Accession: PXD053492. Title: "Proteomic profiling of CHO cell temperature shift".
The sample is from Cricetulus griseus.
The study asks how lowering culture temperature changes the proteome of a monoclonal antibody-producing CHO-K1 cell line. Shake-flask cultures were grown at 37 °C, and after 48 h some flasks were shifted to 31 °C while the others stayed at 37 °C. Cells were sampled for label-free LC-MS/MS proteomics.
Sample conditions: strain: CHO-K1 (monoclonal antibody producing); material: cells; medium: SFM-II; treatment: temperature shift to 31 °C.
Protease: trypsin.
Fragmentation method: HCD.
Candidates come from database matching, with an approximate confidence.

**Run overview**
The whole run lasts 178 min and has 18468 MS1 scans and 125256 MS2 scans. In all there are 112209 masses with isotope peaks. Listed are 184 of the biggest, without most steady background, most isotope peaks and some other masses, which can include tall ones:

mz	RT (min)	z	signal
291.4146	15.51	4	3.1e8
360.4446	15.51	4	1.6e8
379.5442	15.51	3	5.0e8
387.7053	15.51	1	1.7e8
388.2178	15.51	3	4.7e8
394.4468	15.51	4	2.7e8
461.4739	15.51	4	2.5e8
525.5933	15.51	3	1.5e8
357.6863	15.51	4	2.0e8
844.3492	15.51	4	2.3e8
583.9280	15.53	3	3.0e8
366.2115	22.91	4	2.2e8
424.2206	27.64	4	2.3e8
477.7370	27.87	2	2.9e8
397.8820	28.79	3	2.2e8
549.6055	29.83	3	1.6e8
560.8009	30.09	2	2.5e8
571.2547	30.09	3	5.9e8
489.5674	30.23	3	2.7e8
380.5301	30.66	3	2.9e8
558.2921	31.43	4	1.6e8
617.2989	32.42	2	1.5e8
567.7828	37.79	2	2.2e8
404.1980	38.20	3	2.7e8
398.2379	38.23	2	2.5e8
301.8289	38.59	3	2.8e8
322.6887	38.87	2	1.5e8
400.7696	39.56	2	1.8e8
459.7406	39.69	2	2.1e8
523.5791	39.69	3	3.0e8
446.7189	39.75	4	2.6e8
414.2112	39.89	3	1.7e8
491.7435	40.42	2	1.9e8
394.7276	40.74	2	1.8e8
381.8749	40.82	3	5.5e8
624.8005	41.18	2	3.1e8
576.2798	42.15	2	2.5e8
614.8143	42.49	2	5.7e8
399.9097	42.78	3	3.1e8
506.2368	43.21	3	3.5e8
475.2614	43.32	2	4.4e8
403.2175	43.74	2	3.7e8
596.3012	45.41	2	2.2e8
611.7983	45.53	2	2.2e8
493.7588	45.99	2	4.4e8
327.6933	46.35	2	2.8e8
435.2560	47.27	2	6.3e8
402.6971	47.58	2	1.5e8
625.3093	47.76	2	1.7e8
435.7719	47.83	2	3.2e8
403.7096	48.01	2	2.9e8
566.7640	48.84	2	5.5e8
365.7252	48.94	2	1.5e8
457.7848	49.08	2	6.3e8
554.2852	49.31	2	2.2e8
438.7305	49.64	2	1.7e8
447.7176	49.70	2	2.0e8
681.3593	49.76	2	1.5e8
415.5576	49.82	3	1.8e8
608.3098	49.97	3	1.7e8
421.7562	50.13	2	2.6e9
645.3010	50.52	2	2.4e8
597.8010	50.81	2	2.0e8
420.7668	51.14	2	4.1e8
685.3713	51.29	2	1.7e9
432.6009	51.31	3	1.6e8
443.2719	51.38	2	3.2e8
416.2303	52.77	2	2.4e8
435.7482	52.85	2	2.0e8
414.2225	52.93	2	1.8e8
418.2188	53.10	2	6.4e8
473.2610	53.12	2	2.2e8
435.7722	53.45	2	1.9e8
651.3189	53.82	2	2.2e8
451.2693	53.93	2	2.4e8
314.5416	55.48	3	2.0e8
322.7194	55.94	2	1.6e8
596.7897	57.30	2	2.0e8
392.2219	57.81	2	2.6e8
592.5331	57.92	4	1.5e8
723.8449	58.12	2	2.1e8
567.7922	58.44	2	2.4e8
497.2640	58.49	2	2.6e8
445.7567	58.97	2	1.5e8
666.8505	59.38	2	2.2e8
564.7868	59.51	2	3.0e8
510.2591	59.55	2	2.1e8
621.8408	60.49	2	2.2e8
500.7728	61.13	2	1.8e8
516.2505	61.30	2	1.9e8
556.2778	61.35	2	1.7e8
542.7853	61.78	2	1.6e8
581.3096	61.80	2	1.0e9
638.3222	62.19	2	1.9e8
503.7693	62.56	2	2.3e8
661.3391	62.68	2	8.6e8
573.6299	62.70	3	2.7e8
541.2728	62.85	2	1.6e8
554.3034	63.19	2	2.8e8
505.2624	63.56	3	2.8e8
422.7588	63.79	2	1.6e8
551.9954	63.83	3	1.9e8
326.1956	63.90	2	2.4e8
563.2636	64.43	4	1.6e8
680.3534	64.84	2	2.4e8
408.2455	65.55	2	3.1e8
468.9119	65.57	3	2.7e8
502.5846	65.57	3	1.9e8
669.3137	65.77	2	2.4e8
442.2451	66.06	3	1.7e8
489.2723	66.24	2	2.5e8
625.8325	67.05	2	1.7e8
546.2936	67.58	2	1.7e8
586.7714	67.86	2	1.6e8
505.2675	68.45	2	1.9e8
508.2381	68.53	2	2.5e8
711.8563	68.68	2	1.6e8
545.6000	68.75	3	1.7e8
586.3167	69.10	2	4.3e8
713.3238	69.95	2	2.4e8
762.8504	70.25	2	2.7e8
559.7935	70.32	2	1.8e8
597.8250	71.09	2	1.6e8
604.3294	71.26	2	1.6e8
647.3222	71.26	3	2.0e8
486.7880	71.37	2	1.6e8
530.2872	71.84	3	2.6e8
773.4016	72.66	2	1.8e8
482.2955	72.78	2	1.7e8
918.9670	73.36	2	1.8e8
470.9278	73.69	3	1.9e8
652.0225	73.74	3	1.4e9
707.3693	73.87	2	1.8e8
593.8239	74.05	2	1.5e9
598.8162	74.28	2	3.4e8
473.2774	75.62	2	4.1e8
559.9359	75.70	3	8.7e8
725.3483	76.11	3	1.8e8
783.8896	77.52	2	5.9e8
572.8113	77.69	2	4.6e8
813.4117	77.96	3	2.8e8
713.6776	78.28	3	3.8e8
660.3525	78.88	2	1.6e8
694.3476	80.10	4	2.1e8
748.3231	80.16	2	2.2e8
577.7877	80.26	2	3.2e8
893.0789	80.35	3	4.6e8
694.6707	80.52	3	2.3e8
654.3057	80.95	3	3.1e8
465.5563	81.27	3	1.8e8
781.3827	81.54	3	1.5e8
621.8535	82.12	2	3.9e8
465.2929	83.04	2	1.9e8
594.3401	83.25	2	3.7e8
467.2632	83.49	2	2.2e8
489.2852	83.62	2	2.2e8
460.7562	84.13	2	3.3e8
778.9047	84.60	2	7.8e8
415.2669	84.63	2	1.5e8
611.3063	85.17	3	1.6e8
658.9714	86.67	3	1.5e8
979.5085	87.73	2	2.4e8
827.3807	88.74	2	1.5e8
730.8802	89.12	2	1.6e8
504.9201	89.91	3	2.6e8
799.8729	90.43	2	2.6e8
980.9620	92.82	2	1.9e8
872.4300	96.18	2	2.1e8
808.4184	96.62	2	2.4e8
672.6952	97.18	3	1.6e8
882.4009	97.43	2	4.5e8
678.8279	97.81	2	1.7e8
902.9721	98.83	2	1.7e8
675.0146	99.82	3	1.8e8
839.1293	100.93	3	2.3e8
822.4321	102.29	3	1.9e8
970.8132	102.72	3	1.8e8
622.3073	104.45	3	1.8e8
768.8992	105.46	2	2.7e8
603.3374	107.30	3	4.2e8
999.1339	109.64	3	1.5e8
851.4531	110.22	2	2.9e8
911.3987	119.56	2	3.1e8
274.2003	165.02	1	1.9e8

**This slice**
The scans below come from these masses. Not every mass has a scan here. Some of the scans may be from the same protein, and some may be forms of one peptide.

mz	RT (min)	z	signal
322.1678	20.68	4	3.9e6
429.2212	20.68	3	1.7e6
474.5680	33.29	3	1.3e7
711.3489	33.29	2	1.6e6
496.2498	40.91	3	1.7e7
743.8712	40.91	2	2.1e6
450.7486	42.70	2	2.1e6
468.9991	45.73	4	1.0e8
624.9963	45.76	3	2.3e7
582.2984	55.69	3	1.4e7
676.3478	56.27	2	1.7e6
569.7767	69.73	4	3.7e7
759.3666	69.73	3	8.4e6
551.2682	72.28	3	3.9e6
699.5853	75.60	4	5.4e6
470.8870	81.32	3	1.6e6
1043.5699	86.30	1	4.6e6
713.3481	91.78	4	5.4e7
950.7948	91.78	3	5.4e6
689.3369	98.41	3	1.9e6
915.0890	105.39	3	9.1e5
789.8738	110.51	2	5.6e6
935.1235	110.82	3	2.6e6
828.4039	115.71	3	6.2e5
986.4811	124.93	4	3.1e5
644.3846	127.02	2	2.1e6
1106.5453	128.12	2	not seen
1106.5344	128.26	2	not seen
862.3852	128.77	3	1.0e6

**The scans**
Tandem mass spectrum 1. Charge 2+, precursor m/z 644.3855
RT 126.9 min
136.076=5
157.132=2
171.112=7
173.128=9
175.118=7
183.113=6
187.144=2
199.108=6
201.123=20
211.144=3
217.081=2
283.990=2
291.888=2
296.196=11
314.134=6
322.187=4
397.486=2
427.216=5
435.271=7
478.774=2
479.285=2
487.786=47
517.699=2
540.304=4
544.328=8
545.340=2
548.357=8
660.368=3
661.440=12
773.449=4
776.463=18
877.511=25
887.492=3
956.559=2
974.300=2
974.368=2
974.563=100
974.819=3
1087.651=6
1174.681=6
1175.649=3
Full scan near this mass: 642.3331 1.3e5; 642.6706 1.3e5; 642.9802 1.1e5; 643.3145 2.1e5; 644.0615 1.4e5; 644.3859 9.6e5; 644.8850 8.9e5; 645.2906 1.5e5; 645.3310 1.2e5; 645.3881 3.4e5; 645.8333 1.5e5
Ion assignments:
175.118  y1 +R
322.187  y2 +F
435.271  y3 +I
548.357  y4 +L
661.440  y5 +L
776.463  y6 +D
877.511  y7 +T
974.563  y8 +P
487.786  y8^2
1087.651  y9 +L
544.328  y9^2
1174.681  y10 +S
201.123  b2 +LS
956.559  y8-H2O
183.113  b2-H2O
296.196  b3-H2O
173.128  a2
171.112  PT-CO internal
199.108  PT internal
211.144  LP internal
217.081  TD internal
314.134  PTD internal
427.216  LPTD internal
540.304  PTDLL internal
Possible identities:
* LSLPTDLLIFR (prob. 0.99)

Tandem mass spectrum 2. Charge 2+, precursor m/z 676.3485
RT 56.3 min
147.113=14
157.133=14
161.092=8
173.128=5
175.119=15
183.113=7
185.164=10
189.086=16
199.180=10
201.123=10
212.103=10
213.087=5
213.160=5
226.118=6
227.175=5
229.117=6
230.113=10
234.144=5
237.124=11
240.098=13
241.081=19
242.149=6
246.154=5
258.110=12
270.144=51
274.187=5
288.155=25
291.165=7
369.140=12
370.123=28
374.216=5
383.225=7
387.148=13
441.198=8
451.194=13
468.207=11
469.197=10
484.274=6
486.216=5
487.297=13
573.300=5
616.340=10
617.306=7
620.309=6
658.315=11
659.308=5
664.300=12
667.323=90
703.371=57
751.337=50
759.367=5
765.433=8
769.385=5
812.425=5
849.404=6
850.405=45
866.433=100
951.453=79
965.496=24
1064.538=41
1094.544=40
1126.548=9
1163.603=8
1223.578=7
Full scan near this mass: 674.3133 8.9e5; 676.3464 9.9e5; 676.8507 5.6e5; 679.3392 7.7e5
Ion assignments:
147.113  y1 +K
234.144  y2 +S
291.165  y3 +G
451.194  y4 +C(+57.02)
664.300  y6 +NV
751.337  y7 +S
850.405  y8 +V
951.453  y9 +T
1064.538  y10 +L
1163.603  y11 +V
189.086  b2 +TS
288.155  b3 +V
573.300  y11-H2O^2
617.306  y12-NH3^2
270.144  b3-H2O
383.225  b4-H2O
484.274  b5-H2O
161.092  a2
Possible identities:
* TSVLTVSNVC(+57.02)GSK (prob. 0.99)

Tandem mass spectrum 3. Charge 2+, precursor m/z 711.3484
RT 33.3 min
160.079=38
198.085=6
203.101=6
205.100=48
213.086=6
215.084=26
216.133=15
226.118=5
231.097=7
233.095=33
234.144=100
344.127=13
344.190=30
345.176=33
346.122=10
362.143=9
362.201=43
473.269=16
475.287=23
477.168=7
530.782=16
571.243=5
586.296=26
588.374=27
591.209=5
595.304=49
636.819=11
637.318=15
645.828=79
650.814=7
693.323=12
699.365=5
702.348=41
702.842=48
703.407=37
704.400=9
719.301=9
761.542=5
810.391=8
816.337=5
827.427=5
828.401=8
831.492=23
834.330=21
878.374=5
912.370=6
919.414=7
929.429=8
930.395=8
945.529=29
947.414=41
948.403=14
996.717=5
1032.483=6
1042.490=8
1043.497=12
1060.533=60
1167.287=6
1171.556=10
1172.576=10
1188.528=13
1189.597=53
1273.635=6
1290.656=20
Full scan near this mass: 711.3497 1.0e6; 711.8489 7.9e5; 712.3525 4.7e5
Ion assignments:
234.144  y2 +SK
362.201  y3 +Q
475.287  y4 +I
588.374  y5 +L
703.407  y6 +D
831.492  y7 +K
945.529  y8 +N
473.269  y8^2
530.782  y9^2 +D
1189.597  y10 +E
595.304  y10^2
1290.656  y11 +T
645.828  y11^2
233.095  b2 +MT
362.143  b3 +E
477.168  b4 +D
591.209  b5 +N
719.301  b6 +K
834.330  b7 +D
947.414  b8 +L
216.133  y2-H2O
344.190  y3-H2O
345.176  y3-NH3
1172.576  y10-NH3
586.296  y10-H2O^2
1273.635  y11-NH3
636.819  y11-H2O^2
637.318  y11-NH3^2
215.084  b2-H2O
344.127  b3-H2O
930.395  b8-NH3
1042.490  b9-H2O
205.100  a2
919.414  a8
702.348  parent-H2O^2
702.842  parent-NH3^2
203.101  TE-CO internal
213.086  TE-H2O internal
231.097  TE internal
346.122  TED internal
Possible identities:
* MTEDNKDLIQSK (prob. 0.99)

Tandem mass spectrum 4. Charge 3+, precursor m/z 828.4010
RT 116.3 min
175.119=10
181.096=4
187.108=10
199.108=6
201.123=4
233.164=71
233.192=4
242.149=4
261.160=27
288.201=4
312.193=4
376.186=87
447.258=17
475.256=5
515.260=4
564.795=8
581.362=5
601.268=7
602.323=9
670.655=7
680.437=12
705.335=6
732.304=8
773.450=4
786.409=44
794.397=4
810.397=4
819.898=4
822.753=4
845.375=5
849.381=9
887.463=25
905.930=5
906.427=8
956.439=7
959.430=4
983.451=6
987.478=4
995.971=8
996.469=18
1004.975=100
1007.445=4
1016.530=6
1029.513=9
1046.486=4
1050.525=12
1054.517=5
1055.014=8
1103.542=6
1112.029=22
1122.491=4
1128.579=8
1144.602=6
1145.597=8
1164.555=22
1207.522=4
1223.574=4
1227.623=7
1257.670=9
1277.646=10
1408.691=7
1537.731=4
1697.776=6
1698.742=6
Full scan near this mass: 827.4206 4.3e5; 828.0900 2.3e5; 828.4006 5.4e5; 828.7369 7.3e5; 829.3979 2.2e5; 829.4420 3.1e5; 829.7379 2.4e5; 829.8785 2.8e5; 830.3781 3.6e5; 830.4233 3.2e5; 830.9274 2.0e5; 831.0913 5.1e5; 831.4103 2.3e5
Ion assignments:
175.119  y1 +R
602.323  y5
786.409  y7 +PS
887.463  y8 +T
1050.525  y9 +Y
1164.555  y10 +N
1277.646  y11 +L
1408.691  y12 +M
1537.731  y13 +E
849.381  y14^2 +C(+57.02)
905.930  y15^2 +L
956.439  y16^2 +T
1004.975  y17^2 +P
1054.517  y18^2 +V
1112.029  y19^2 +D
261.160  b2 +FI
376.186  b3 +D
475.256  b4 +V
1697.776  b14
995.971  y17-H2O^2
996.469  y17-NH3^2
233.164  a2
447.258  a4
181.096  PT-H2O internal
199.108  PT internal
312.193  PTL internal
601.268  PTLC(+57.02)E internal
732.304  PTLC(+57.02)EM internal
906.427  y15^2 iso1
1055.014  y18^2 iso1
Possible identities:
* FIDVPTLC(+57.02)EMLNYTPSPSKDR (prob. 0.99)

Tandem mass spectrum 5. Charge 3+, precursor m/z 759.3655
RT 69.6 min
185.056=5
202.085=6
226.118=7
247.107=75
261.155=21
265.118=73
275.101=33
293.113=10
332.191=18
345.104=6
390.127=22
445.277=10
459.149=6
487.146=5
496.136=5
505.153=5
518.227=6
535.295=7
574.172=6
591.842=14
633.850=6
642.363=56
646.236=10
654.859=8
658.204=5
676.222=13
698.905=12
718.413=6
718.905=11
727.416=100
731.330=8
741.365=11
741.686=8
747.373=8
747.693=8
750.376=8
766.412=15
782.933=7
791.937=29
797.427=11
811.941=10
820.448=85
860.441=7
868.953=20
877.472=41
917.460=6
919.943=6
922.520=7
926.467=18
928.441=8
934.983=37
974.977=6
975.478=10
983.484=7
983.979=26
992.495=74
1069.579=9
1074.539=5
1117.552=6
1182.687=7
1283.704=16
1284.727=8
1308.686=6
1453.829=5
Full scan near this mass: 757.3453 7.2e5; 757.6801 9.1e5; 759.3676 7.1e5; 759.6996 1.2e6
Ion assignments:
261.155  y2 +NK
332.191  y3 +A
445.277  y4 +L
766.412  y7 +PSH
922.520  y8 +R
1069.579  y9 +F
535.295  y9^2
1182.687  y10 +L
591.842  y10^2
1283.704  y11 +T
642.363  y11^2
698.905  y12^2 +I
1453.829  y13 +G
727.416  y13^2
791.937  y14^2 +E
820.448  y15^2 +G
877.472  y16^2 +N
934.983  y17^2 +D
992.495  y18^2 +D
293.113  b2 +EY
633.850  y11-NH3^2
718.413  y13-H2O^2
718.905  y13-NH3^2
782.933  y14-H2O^2
811.941  y15-NH3^2
868.953  y16-NH3^2
926.467  y17-NH3^2
983.484  y18-H2O^2
983.979  y18-NH3^2
275.101  b2-H2O
390.127  b3-H2O
505.153  b4-H2O
676.222  b6-H2O
265.118  a2
345.104  DDN internal
Possible identities:
* EYDDNGEGITLFRPSHLANK (prob. 0.99)

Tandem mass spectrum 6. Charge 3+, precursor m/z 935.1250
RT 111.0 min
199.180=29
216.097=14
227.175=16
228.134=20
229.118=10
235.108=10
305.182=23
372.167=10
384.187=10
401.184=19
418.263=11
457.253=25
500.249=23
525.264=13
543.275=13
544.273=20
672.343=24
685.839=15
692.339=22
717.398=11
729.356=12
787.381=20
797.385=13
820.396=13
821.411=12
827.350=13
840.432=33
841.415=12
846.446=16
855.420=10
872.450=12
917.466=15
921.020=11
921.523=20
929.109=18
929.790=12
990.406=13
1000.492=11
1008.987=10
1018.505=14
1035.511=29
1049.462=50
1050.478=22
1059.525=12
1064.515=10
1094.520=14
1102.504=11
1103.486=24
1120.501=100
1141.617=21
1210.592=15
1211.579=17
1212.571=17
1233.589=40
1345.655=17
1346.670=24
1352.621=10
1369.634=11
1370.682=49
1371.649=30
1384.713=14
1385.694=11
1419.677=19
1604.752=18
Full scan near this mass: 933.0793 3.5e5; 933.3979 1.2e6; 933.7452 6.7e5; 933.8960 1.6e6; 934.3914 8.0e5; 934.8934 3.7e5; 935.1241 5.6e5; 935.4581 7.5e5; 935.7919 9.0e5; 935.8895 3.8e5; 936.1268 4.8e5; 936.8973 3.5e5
Ion assignments:
305.182  y3 +GTK
418.263  y4 +L
692.339  y6 +NC(+57.02)
820.396  y7 +Q
1049.462  y9 +DN
1120.501  y10 +A
1233.589  y11 +I
1419.677  y12 +W
1604.752  y14 +GQ
1345.655  y24^2
227.175  b2 +II
543.275  b5 +DNS
1384.713  b13
1102.504  y10-H2O
1103.486  y10-NH3
525.264  b5-H2O
199.180  a2
372.167  GQW internal
Possible identities:
* IIDNSISQNTLGQWIADNQNC(+57.02)LGTK (prob. 0.99)

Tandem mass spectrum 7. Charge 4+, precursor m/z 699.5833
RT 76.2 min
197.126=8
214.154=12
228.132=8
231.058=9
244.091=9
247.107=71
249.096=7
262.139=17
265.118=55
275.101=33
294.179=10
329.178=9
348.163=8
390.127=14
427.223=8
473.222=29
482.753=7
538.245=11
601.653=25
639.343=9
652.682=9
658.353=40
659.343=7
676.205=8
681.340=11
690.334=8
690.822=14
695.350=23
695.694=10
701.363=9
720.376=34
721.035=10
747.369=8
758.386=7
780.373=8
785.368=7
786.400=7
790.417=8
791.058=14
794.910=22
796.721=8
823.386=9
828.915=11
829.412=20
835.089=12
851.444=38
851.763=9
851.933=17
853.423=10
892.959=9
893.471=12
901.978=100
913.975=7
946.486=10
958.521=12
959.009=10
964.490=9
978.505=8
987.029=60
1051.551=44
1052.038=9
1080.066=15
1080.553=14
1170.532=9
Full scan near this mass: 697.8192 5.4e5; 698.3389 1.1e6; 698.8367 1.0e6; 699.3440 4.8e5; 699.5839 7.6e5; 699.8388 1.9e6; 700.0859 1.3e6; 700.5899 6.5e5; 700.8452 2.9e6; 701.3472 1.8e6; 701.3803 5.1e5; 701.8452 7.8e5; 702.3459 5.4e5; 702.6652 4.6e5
Compared with scan 5, the neutral mass is about 519.23 Da heavier. Moved by the same mass, divided by the ion's charge: scan 5's y2 to 780.373 (y6 here), y4 to 964.490 (y8 here), y9^2 to 794.910 (y13^2 here), y10^2 to 851.444 (y14^2 here), y11^2 to 901.978 (y15^2 here).
Ion assignments:
262.139  y2 +DK
538.245  y4 +FE
780.373  y6 +NK
964.490  y8 +LA
482.753  y8^2
794.910  y13^2
851.444  y14^2 +L
901.978  y15^2 +T
601.653  y15^3
958.521  y16^2 +I
639.343  y16^3
987.029  y17^2 +G
658.353  y17^3
1051.551  y18^2 +E
701.363  y18^3
1080.066  y19^2 +G
720.376  y19^3
758.386  y20^3 +N
796.721  y21^3 +D
835.089  y22^3 +D
946.486  y8-H2O
786.400  y13-NH3^2
892.959  y15-H2O^2
893.471  y15-NH3^2
978.505  y17-NH3^2
275.101  b2-H2O
390.127  b3-H2O
676.205  b6-H2O
265.118  a2
231.058  DD internal
244.091  GEG internal
Possible identities:
* EYDDNGEGITLFRPSHLANKFEDK (prob. 0.99)

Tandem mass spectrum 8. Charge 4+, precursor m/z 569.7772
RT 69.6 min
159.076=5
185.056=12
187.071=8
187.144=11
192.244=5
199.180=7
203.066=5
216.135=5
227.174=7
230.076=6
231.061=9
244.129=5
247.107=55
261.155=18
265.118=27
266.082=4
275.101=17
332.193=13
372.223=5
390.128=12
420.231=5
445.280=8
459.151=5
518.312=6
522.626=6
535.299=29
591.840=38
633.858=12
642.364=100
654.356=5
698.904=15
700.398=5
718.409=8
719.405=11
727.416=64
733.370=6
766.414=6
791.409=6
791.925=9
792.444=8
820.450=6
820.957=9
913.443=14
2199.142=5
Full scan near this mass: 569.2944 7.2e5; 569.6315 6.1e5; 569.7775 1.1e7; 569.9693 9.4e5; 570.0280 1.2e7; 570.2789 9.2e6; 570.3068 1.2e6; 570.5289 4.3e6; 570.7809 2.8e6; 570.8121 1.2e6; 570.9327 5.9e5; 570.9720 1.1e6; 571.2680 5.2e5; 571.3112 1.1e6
Same neutral mass as scan 5, in a different charge state and at about the same time. Shared peaks include scan 5's y4, y7, y9^2, y10^2, y11^2, y12^2, y13^2 and y15^2.
Ion assignments:
261.155  y2 +NK
332.193  y3 +A
445.280  y4 +L
766.414  y7 +PSH
535.299  y9^2 +FR
591.840  y10^2 +L
642.364  y11^2 +T
698.904  y12^2 +I
727.416  y13^2 +G
820.450  y15^2 +GE
244.129  y2-NH3
633.858  y11-NH3^2
718.409  y13-H2O^2
275.101  b2-H2O
390.128  b3-H2O
265.118  a2
159.076  GE-CO internal
187.071  GE internal
203.066  DD-CO internal
230.076  DN internal
231.061  DD internal
518.312  TLFR internal
820.957  y15^2 iso1
Possible identities:
* EYDDNGEGITLFRPSHLANK (prob. 0.99)

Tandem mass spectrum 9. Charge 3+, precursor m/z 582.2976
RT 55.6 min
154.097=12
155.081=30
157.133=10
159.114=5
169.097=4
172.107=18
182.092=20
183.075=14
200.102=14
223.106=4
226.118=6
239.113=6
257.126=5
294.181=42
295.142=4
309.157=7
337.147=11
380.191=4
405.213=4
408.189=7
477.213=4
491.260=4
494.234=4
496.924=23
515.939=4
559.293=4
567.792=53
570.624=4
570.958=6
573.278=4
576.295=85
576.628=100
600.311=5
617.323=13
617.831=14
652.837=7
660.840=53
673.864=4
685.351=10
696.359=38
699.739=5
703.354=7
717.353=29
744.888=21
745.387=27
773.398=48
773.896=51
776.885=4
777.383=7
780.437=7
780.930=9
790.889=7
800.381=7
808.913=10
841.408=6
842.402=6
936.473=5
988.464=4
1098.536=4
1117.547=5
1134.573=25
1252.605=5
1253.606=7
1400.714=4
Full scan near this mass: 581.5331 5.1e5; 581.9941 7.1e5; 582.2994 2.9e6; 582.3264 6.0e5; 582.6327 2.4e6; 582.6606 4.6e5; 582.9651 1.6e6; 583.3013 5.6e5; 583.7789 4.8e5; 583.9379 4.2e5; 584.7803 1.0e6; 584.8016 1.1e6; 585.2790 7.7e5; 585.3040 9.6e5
Ion assignments:
294.181  y2 +FK
1134.573  y9
567.792  y9^2
617.323  y10^2 +V
660.840  y11^2 +S
696.359  y12^2 +A
744.888  y13^2 +P
496.924  y13^3
773.398  y14^2 +G
808.913  y15^2 +A
200.102  b2 +QA
257.126  b3 +G
405.213  y3-H2O
1117.547  y9-NH3
182.092  b2-H2O
183.075  b2-NH3
239.113  b3-H2O
337.147  b4-NH3
408.189  b5-NH3
494.234  b6-H2O
652.837  b13-H2O^2
717.353  b14-H2O^2
790.889  b15-H2O^2
172.107  a2
576.295  parent-H2O^3
576.628  parent-NH3^3
155.081  GP internal
169.097  PA internal
226.118  AGP internal
745.387  y13^2 iso1
773.896  y14^2 iso1
Possible identities:
* QAGPASVPLRSEEEFK (prob. 0.99)

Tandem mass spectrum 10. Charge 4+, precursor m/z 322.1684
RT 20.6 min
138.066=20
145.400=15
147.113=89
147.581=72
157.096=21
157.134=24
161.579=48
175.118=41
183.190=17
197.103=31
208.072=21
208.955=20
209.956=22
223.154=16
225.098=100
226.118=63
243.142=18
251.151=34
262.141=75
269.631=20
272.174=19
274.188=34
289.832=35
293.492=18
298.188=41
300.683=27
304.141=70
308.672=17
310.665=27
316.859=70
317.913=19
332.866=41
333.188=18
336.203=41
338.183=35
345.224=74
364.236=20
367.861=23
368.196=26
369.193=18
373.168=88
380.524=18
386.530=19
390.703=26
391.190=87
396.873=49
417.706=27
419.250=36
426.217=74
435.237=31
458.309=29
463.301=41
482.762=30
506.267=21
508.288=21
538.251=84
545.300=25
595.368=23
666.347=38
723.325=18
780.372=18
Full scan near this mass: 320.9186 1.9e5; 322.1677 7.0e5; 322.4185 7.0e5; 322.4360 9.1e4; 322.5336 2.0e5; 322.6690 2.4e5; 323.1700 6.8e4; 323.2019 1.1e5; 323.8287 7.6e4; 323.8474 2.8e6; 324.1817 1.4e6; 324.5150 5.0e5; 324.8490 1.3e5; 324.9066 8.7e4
Compared with scan 7, the neutral mass is about 1509.66 Da lighter. Shared peaks include scan 7's y2, y4 and y8^2.
Ion assignments:
147.113  y1 +K
262.141  y2 +D
391.190  y3 +E
538.251  y4 +F
269.631  y4^2
666.347  y5 +K
390.703  y6^2 +N
426.217  y7^2 +A
482.762  y8^2 +L
367.861  y9^3 +H
396.873  y10^3 +S
161.579  b3^2 +PSH
435.237  b4 +L
506.267  b5 +A
310.665  b6^2 +N
380.524  b10^3
373.168  y3-H2O
417.706  y7-NH3^2
304.141  b3-H2O
157.096  a2
317.913  parent-NH3^4
197.103  SH-CO internal
223.154  HL-CO internal
225.098  SH internal
251.151  HL internal
338.183  SHL internal
368.196  y9^3 iso1
Possible identities:
* PSHLANKFEDK (prob. 0.99)

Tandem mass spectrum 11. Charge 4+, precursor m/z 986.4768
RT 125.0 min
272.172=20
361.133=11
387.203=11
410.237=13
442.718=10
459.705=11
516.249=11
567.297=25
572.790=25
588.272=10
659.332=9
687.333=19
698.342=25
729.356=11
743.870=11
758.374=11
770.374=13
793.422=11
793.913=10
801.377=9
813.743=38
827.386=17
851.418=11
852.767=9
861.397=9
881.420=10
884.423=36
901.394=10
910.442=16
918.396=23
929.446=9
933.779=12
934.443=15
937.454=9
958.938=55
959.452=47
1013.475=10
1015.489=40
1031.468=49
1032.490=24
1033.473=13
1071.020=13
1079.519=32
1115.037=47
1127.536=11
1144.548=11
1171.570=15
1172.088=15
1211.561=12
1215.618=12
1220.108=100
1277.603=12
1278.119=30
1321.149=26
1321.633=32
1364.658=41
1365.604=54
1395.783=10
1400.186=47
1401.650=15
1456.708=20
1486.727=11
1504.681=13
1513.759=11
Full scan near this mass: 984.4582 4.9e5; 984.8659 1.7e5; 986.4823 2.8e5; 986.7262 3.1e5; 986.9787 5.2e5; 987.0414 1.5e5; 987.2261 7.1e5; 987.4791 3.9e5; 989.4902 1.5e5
Ion assignments:
272.172  y2 +PR
567.297  y5 +GTH
698.342  y6 +M
884.423  y7 +W
442.718  y7^2
729.356  y12^2
958.938  y16^2
1015.489  y17^2 +I
1079.519  y18^2 +Q
1115.037  y19^2 +A
1171.570  y20^2 +L
1220.108  y21^2 +P
813.743  y21^3
1277.603  y22^2 +D
1321.149  y23^2 +S
1364.658  y24^2 +S
1400.186  y25^2 +A
933.779  y25^3
1456.708  y26^2 +L
588.272  b6
687.333  b7 +V
758.374  b8 +A
918.396  b9 +C(+57.02)
1031.468  b10 +L
1144.548  b11 +L
1215.618  b12 +A
1504.681  b15 +SSD
1071.020  y18-NH3^2
1013.475  b10-H2O
1127.536  b11-NH3
659.332  a7
361.133  ASSD internal
387.203  C(+57.02)LL internal
410.237  PLAQ internal
Possible identities:
* IGSNSEVAC(+57.02)LLASSDPLAQISEDKPYAELWMGTHPR (prob. 0.99)

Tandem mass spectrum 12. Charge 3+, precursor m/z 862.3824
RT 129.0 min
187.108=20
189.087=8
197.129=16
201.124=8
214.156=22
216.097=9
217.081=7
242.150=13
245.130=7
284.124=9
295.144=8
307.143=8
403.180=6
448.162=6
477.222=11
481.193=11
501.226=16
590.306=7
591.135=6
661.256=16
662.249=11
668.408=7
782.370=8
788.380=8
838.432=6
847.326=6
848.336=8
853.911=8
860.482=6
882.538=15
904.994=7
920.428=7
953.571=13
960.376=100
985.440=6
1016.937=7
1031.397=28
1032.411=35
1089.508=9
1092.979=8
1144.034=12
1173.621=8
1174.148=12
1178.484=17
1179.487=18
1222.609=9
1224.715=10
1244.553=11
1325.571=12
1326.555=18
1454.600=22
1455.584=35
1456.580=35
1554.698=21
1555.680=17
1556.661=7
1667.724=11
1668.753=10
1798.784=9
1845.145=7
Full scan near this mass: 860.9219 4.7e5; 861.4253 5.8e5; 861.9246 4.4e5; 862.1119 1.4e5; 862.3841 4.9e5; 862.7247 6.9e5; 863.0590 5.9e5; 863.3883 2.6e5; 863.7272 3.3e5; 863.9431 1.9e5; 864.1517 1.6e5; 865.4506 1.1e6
Ion assignments:
307.143  y2 +C(+57.02)K
501.226  y4 +GH
661.256  y5 +C(+57.02)
847.326  y6 +W
960.376  y7 +P(+15.99)
1178.484  y9 +FA
1325.571  y10 +F
1454.600  y11 +E
187.108  b2 +VS
403.180  b4 +DT
788.380  b9
284.124  b3-H2O
216.097  GSA internal
242.150  AGL internal
1179.487  y9 iso1
Possible identities:
* VSDTGSAGLMLVEFFAP(+15.99)WC(+57.02)GHC(+57.02)K (prob. 0.30)
* VSDTGSAGLMLVEFFAPW(+15.99)C(+57.02)GHC(+57.02)K (prob. 0.10)
* something else (prob. 0.60)
The fragments leave the site open.

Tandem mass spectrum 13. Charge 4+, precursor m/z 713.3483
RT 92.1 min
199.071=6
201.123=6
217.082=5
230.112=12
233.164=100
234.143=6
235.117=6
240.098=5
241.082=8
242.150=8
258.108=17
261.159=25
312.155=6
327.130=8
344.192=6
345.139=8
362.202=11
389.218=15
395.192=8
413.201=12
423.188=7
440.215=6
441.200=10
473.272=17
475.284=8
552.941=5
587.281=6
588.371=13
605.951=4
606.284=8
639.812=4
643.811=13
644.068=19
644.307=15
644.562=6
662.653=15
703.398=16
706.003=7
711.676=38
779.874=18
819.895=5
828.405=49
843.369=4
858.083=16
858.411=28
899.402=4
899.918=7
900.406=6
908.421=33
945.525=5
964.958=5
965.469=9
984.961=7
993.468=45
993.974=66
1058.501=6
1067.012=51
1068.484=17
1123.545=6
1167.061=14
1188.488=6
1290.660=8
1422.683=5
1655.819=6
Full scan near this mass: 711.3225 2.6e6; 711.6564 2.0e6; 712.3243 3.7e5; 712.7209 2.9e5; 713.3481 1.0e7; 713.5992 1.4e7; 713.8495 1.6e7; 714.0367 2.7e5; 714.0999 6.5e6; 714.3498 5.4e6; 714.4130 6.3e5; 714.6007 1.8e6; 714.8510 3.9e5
Against scan 3, this peptide measures about 1428.68 Da heavier. The peaks in common include that scan's y2, y3, y4, y5, y6, y8, y8^2 and y11.
Ion assignments:
234.143  y2 +SK
362.202  y3 +Q
475.284  y4 +I
588.371  y5 +L
703.398  y6 +D
945.525  y8 +NK
473.272  y8^2
1290.660  y11 +TED
779.874  y13^2 +HM
1655.819  y14 +P
828.405  y14^2
908.421  y15^2 +C(+57.02)
605.951  y15^3
964.958  y16^2 +I
993.468  y17^2 +G
662.653  y17^3
1067.012  y18^2 +F
711.676  y18^3
1123.545  y19^2 +I
1167.061  y20^2 +S
261.159  b2 +FI
389.218  b3 +Q
344.192  y3-H2O
819.895  y14-NH3^2
899.402  y15-H2O^2
899.918  y15-NH3^2
984.961  y17-NH3^2
1058.501  y18-NH3^2
587.281  b5-H2O
233.164  a2
199.071  ES-H2O internal
201.123  SI internal
217.082  ES internal
230.112  QE-CO internal
235.117  PH internal
240.098  QE-H2O internal
242.150  IQ internal
258.108  QE internal
327.130  QES-H2O internal
345.139  QES internal
606.284  y15^3 iso1
993.974  y17^2 iso1
Possible identities:
* FIQESIFGIC(+57.02)PHMTEDNKDLIQSK (prob. 0.99)

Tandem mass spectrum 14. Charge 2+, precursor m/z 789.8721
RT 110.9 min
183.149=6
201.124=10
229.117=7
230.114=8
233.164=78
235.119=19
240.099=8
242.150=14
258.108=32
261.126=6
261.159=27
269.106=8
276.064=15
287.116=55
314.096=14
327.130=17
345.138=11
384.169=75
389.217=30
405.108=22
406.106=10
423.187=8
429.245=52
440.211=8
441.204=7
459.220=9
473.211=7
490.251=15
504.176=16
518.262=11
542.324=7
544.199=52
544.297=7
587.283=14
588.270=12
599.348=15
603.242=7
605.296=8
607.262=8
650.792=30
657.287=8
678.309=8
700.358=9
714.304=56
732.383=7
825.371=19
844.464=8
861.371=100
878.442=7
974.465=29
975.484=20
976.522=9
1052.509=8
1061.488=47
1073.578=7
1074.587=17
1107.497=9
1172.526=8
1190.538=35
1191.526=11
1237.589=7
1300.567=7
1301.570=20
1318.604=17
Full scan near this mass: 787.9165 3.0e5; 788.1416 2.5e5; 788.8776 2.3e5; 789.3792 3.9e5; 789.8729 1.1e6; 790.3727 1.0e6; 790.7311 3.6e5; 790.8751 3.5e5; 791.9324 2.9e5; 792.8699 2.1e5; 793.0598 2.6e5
Ion assignments:
287.116  y2 +HM
384.169  y3 +P
544.199  y4 +C(+57.02)
657.287  y5 +I
714.304  y6 +G
861.371  y7 +F
974.465  y8 +I
1061.488  y9 +S
1190.538  y10 +E
261.159  b2 +FI
389.217  b3 +Q
518.262  b4 +E
605.296  b5 +S
269.106  y2-H2O
1172.526  y10-H2O
1300.567  y11-H2O
1301.570  y11-NH3
650.792  y11-H2O^2
587.283  b5-H2O
588.270  b5-NH3
700.358  b6-H2O
233.164  a2
201.124  SI internal
230.114  QE-CO internal
235.119  PH internal
240.099  QE-H2O internal
242.150  IQ internal
258.108  QE internal
327.130  QES-H2O internal
345.138  QES internal
Possible identities:
* FIQESIFGIC(+57.02)PHM (prob. 0.99)

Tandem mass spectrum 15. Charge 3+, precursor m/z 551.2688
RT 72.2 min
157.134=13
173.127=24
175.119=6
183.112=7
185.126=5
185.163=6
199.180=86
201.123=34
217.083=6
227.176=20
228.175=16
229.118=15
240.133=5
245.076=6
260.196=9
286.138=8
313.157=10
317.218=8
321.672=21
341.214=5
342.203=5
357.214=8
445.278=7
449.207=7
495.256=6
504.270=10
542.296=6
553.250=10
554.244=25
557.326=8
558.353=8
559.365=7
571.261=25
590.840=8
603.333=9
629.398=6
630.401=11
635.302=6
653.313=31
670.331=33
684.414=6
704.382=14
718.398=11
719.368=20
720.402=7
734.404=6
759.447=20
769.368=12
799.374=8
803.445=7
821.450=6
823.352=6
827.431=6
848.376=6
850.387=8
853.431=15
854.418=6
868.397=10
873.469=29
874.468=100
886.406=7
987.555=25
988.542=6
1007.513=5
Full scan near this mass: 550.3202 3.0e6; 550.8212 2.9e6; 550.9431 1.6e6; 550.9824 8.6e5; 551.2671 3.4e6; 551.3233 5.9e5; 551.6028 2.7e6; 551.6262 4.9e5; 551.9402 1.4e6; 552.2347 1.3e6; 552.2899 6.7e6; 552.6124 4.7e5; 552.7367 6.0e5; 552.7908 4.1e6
Ion assignments:
554.244  y4
653.313  y5 +V
853.431  y7 +SL
229.118  b4^2
571.261  b5 +N
286.138  b5^2
670.331  b6 +V
799.374  b7 +E
886.406  b8 +S
635.302  y5-H2O
553.250  b5-H2O
868.397  b8-H2O
357.214  VKE internal
Possible identities:
* FAHTNVESLVKEYD (prob. 0.99)

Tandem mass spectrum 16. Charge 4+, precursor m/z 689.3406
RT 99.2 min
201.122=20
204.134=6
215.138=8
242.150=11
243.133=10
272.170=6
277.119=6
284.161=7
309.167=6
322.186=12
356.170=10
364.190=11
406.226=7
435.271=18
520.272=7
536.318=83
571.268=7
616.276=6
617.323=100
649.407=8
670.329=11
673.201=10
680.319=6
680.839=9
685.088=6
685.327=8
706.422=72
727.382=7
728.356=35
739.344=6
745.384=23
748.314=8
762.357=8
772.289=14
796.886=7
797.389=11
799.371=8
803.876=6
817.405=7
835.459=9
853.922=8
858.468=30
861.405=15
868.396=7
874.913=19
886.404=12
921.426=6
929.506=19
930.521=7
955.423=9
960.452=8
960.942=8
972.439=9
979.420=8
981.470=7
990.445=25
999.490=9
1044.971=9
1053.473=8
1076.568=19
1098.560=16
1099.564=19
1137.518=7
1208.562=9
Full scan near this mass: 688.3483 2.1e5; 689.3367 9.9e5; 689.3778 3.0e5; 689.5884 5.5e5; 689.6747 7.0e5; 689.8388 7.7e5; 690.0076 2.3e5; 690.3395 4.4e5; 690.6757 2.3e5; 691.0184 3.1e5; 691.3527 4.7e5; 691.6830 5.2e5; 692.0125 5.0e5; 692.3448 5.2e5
Against scan 15, the neutral mass is about 1102.55 Da heavier. Recurring here: scan 15's b5, b6, b7 and b8.
Ion assignments:
322.186  y2 +FR
435.271  y3 +L
536.318  y4 +T
649.407  y5 +I
706.422  y6 +G
835.459  y7 +E
356.170  b3 +FAH
571.268  b5 +TN
670.329  b6 +V
799.371  b7 +E
886.404  b8 +S
999.490  b9 +L
1098.560  b10 +V
817.405  b14^2
874.913  b15^2 +D
960.452  b17^2 +NG
1053.473  b19^2 +EG
868.396  b8-H2O
981.470  b9-H2O
1044.971  b19-NH3^2
1208.562  b22-NH3^2
685.088  parent-NH3^4
1099.564  b10 iso1
Possible identities:
* FAHTNVESLVKEYDDNGEGITLFR (prob. 0.99)

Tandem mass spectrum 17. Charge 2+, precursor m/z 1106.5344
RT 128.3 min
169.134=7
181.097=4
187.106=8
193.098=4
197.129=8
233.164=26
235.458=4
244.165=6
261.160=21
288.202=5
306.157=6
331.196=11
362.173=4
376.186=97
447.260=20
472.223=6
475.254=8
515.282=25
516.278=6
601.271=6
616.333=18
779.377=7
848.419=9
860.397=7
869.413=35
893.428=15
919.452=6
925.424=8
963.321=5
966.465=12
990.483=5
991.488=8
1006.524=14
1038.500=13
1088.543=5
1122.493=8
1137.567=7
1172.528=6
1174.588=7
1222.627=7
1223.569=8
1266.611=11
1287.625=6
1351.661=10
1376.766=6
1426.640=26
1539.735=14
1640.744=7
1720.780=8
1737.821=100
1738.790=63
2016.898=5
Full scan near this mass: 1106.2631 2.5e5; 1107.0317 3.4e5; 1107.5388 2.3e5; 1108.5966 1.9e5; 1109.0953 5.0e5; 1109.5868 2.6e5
Relative to scan 4, this peptide measures about 271.13 Da lighter. Recurring here: scan 4's b2, b3 and b4. Moved by the same mass: that scan's y5 to 331.196 (y3 here), y7 to 515.282 (y5 here), y8 to 616.333 (y6 here), y10 to 893.428 (y8 here), y11 to 1006.524 (y9 here).
Ion assignments:
331.196  y3 +PSK
515.282  y5 +PS
616.333  y6 +T
893.428  y8 +NY
1006.524  y9 +L
1137.567  y10 +M
1266.611  y11 +E
1426.640  y12 +C(+57.02)
1539.735  y13 +L
1640.744  y14 +T
1737.821  y15 +P
869.413  y15^2
261.160  b2 +FI
376.186  b3 +D
475.254  b4 +V
1720.780  y15-NH3
860.397  y15-H2O^2
233.164  a2
447.260  a4
169.134  VP-CO internal
197.129  VP internal
362.173  YTP internal
472.223  PTLC(+57.02) internal
Possible identities:
* FIDVPTLC(+57.02)EMLNYTPSPSK (prob. 0.99)

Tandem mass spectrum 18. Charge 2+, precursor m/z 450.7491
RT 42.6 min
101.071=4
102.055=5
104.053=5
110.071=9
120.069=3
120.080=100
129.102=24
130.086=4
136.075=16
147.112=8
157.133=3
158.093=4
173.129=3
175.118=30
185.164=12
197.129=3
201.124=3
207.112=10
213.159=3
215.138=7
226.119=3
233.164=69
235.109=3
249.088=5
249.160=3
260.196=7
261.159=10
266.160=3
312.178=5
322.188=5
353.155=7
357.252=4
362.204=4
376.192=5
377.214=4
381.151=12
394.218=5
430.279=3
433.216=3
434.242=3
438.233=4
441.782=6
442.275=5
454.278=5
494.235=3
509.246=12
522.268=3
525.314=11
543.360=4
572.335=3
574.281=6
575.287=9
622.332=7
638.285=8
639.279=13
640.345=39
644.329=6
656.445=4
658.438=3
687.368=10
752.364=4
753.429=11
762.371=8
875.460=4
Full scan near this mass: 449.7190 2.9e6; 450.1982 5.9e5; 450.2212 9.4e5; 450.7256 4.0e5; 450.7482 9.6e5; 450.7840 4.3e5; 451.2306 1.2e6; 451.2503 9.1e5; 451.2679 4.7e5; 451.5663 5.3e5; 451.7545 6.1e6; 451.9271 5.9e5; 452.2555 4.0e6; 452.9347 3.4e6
Ion assignments:
260.196  y2 +KL
454.278  y4 +GH
525.314  y5 +A
640.345  y6 +D
753.429  y7 +L
377.214  y7^2
261.159  b2 +FL
376.192  b3 +D
622.332  y6-H2O
752.364  b7-NH3
233.164  a2
266.160  HK internal
381.151  DAGH internal
394.218  AGHK internal
110.071  immonium H
120.080  immonium F
Possible identities:
* FLDAGHKL (prob. 0.95)

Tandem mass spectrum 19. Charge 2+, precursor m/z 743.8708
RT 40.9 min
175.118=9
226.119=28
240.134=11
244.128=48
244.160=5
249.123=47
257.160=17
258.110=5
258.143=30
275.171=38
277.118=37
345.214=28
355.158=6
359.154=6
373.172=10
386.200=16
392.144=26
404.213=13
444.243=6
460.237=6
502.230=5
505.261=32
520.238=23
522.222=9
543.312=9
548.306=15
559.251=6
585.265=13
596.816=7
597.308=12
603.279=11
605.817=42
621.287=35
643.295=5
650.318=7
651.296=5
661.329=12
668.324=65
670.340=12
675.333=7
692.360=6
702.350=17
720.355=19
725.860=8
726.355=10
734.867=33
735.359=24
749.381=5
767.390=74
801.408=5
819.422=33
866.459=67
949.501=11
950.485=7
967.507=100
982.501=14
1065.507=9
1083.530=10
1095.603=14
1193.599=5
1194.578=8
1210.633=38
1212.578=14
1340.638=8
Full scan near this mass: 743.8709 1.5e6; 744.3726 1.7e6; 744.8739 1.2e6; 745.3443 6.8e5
Ion assignments:
275.171  y2 +QK
404.213  y3 +E
505.261  y4 +T
668.324  y5 +Y
767.390  y6 +V
866.459  y7 +V
967.507  y8 +T
1095.603  y9 +K
548.306  y9^2
1210.633  y10 +D
605.817  y10^2
670.340  y11^2 +E
277.118  b2 +FE
392.144  b3 +D
520.238  b4 +K
621.287  b5 +T
720.355  b6 +V
819.422  b7 +V
1083.530  b9 +YT
1212.578  b10 +E
1340.638  b11 +Q
257.160  y2-H2O
258.143  y2-NH3
386.200  y3-H2O
650.318  y5-H2O
651.296  y5-NH3
749.381  y6-H2O
949.501  y8-H2O
950.485  y8-NH3
1193.599  y10-NH3
596.816  y10-H2O^2
597.308  y10-NH3^2
661.329  y11-H2O^2
502.230  b4-H2O
603.279  b5-H2O
702.350  b6-H2O
801.408  b7-H2O
249.123  a2
692.360  a6
734.867  parent-H2O^2
735.359  parent-NH3^2
244.128  DK internal
258.110  EQ internal
355.158  EDK-H2O internal
359.154  TEQ internal
373.172  EDK internal
444.243  DKTV internal
522.222  YTEQ internal
Possible identities:
* FEDKTVVYTEQK (prob. 0.99)

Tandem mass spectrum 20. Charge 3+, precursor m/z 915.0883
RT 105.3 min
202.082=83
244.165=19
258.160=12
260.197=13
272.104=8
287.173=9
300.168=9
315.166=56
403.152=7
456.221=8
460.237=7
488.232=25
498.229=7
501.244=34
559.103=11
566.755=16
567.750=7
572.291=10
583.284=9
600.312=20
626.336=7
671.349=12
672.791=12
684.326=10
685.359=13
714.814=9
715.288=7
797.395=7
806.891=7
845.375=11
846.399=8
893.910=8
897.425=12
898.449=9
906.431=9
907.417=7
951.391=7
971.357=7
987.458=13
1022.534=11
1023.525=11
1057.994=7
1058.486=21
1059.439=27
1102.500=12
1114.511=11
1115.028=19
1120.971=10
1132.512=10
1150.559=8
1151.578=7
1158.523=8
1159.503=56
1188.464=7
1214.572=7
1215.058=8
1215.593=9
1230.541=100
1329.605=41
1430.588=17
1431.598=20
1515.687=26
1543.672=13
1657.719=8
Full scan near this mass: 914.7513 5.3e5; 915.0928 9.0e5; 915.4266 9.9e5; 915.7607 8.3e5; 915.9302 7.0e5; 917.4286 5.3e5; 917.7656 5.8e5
Ion assignments:
244.165  y2 +PK
460.237  y4 +SE
684.326  y6 +SH
1430.588  y12
1543.672  y13 +I
1057.994  y18^2
1114.511  y19^2 +L
1214.572  y21^2 +SL
202.082  b2 +NS
403.152  b4 +NS
498.229  b5-H2O
1431.598  y12 iso1
Possible identities:
* NSNSLLTLDELIDQDDC(+57.02)ISHSEPK (prob. 0.90)
Probably co-isolated: SNIWVAGDAAC(+57.02)FYDIK (2+), giving y2 260.197, b3 315.166, b4 501.244, b5 600.312, b6 671.349, y8 987.458, y10 1159.503, y11 1230.541, y12 1329.605, y13 1515.687

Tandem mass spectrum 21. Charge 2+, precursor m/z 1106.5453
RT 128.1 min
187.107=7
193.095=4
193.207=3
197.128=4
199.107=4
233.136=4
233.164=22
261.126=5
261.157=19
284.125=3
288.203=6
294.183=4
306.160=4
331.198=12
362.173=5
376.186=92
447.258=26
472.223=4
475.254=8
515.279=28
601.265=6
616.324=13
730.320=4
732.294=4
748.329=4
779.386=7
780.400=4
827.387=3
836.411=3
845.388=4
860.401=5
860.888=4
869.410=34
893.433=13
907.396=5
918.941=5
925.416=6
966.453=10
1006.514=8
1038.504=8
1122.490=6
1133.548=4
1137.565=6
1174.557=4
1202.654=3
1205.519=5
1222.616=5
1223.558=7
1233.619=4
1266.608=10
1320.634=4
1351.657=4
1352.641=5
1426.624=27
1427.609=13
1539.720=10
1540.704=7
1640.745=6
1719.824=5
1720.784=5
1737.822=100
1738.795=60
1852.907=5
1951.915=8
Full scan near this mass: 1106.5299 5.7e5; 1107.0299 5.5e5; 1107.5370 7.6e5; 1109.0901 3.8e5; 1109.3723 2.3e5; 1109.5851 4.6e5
Same precursor as scan 17 and at about the same time. Shared peaks include scan 17's y9, y10, y11, y12, y13, y14, y15 and y15^2.
Ion assignments:
331.198  y3 +PSK
515.279  y5 +PS
616.324  y6 +T
779.386  y7 +Y
893.433  y8 +N
1006.514  y9 +L
1137.565  y10 +M
1266.608  y11 +E
1426.624  y12 +C(+57.02)
1539.720  y13 +L
1640.745  y14 +T
1737.822  y15 +P
869.410  y15^2
918.941  y16^2 +V
1951.915  y17 +D
261.157  b2 +FI
376.186  b3 +D
475.254  b4 +V
1719.824  y15-H2O
1720.784  y15-NH3
860.401  y15-H2O^2
860.888  y15-NH3^2
233.164  a2
447.258  a4
197.128  VP internal
199.107  PT internal
472.223  PTLC(+57.02) internal
601.265  PTLC(+57.02)E internal
Possible identities:
* FIDVPTLC(+57.02)EMLNYTPSPSK (prob. 0.90)

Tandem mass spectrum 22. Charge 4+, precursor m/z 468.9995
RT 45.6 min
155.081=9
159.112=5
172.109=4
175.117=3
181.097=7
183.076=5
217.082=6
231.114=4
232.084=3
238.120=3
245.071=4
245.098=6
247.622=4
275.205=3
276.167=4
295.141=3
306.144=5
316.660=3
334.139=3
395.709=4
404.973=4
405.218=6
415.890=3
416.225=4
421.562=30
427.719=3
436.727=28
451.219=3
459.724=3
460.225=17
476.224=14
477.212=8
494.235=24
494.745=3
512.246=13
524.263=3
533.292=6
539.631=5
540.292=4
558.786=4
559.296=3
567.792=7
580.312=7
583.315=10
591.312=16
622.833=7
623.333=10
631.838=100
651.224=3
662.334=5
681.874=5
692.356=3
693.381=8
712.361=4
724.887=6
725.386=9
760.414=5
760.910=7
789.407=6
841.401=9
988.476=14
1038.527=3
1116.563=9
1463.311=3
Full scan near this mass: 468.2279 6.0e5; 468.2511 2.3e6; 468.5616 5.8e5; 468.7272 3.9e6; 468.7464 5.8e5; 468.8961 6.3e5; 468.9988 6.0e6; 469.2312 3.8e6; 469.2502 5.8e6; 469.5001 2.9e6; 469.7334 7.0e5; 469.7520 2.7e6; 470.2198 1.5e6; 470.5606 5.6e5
Against scan 9, the neutral mass is about 128.10 Da heavier. Moved by the same mass, divided by the ion's charge: that scan's y9^2 to 631.838 (y10^2 here), y11^2 to 724.887 (y12^2 here), y12^2 to 760.414 (y13^2 here), y13^3 to 539.631 (y14^3 here).
Ion assignments:
275.205  y2 +KK
276.167  y4^2 +EF
583.315  y9^2
631.838  y10^2 +P
421.562  y10^3
724.887  y12^2 +SV
760.414  y13^2 +A
539.631  y14^3 +P
404.973  y14^4
512.246  b6
622.833  y10-H2O^2
623.333  y10-NH3^2
183.076  b2-NH3
494.235  b6-H2O
172.109  a2
155.081  GP internal
217.082  SE internal
712.361  PLRSEE internal
725.386  y12^2 iso1
760.910  y13^2 iso1
Possible identities:
* QAGPASVPLRSEEEFKK (prob. 0.99)

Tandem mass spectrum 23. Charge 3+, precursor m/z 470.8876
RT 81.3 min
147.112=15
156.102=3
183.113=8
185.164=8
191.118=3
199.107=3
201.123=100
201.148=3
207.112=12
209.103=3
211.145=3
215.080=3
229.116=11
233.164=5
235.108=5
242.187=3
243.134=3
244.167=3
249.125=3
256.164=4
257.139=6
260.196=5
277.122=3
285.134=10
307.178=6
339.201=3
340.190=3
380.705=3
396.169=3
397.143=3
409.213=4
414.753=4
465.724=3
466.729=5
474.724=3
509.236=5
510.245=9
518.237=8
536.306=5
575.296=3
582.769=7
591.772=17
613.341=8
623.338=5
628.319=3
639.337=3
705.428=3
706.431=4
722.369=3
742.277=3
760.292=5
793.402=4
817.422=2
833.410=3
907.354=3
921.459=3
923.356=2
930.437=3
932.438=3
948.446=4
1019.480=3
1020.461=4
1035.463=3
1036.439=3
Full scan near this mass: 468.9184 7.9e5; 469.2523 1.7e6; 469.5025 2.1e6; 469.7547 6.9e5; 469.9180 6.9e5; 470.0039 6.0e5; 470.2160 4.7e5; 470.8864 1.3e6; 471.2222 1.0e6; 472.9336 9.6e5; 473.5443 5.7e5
Ion assignments: no assignments
Possible identities: unassigned

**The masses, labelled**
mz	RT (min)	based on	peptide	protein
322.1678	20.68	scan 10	PSHLANKFEDK	Protein disulfide-isomerase (A0A8C2LPG3)
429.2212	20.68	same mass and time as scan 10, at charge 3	PSHLANKFEDK	Protein disulfide-isomerase (A0A8C2LPG3)
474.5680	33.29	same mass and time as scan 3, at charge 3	MTEDNKDLIQSK	Protein disulfide-isomerase (A0A8C2LPG3)
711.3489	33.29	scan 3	MTEDNKDLIQSK	Protein disulfide-isomerase (A0A8C2LPG3)
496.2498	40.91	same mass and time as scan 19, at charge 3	FEDKTVVYTEQK	Protein disulfide-isomerase (A0A8C2LPG3)
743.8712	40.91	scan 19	FEDKTVVYTEQK	Protein disulfide-isomerase (A0A8C2LPG3)
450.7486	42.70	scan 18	FLDAGHKL	Protein disulfide-isomerase (A0A8C2LPG3)
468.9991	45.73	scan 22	QAGPASVPLRSEEEFKK	Protein disulfide-isomerase (A0A8C2LPG3)
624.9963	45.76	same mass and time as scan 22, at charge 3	QAGPASVPLRSEEEFKK	Protein disulfide-isomerase (A0A8C2LPG3)
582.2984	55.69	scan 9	QAGPASVPLRSEEEFK	Protein disulfide-isomerase (A0A8C2LPG3)
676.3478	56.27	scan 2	TSVLTVSNVC(+57.02)GSK	Znf638
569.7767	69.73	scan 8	EYDDNGEGITLFRPSHLANK	Protein disulfide-isomerase (A0A8C2LPG3)
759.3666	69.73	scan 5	EYDDNGEGITLFRPSHLANK	Protein disulfide-isomerase (A0A8C2LPG3)
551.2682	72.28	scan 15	FAHTNVESLVKEYD	Protein disulfide-isomerase (A0A8C2LPG3)
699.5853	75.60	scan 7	EYDDNGEGITLFRPSHLANKFEDK	Protein disulfide-isomerase (A0A8C2LPG3)
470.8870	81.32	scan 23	unknown	-
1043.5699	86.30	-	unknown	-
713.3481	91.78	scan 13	FIQESIFGIC(+57.02)PHMTEDNKDLIQSK	Protein disulfide-isomerase (A0A8C2LPG3)
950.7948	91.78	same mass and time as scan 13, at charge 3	FIQESIFGIC(+57.02)PHMTEDNKDLIQSK	Protein disulfide-isomerase (A0A8C2LPG3)
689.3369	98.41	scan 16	FAHTNVESLVKEYDDNGEGITLFR	Protein disulfide-isomerase (A0A8C2LPG3)
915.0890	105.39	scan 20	NSNSLLTLDELIDQDDC(+57.02)ISHSEPK	Znf638
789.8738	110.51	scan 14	FIQESIFGIC(+57.02)PHM	Protein disulfide-isomerase (A0A8C2LPG3)
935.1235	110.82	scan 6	IIDNSISQNTLGQWIADNQNC(+57.02)LGTK	Mpi
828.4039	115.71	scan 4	FIDVPTLC(+57.02)EMLNYTPSPSKDR	Mpi
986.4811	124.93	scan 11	IGSNSEVAC(+57.02)LLASSDPLAQISEDKPYAELWMGTHPR	Mpi
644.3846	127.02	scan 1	LSLPTDLLIFR	Mpi
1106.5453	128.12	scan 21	FIDVPTLC(+57.02)EMLNYTPSPSK	Mpi
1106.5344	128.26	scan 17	FIDVPTLC(+57.02)EMLNYTPSPSK	Mpi
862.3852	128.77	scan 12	VSDTGSAGLMLVEFFAP(+15.99)WC(+57.02)GHC(+57.02)K (only a guess)	Protein disulfide-isomerase (A0A8C2LPG3), if the peptide is right

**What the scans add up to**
- Scans 1, 4, 6, 11, 17 and 21: 5 peptides of Mannose-6-phosphate isomerase (Mpi, G3I837). These scans cover residues 21-56, 61-85, 302-322 and 408-418 of its 423 residues.
- Scans 2 and 20: 2 peptides of Zinc finger protein 638 isoform X7 (Znf638, A0A9J7H4C5). These scans cover residues 1367-1379 and 1621-1644 of its 1954 residues.
- Scans 3, 5, 7, 8, 9, 10, 13, 14, 15, 16, 18, 19 and 22: 12 peptides of Protein disulfide-isomerase (A0A8C2LPG3). These scans cover residues 131-147, 184-226, 235-258 and 290-297 of its 505 residues. Scan 12 may belong here too.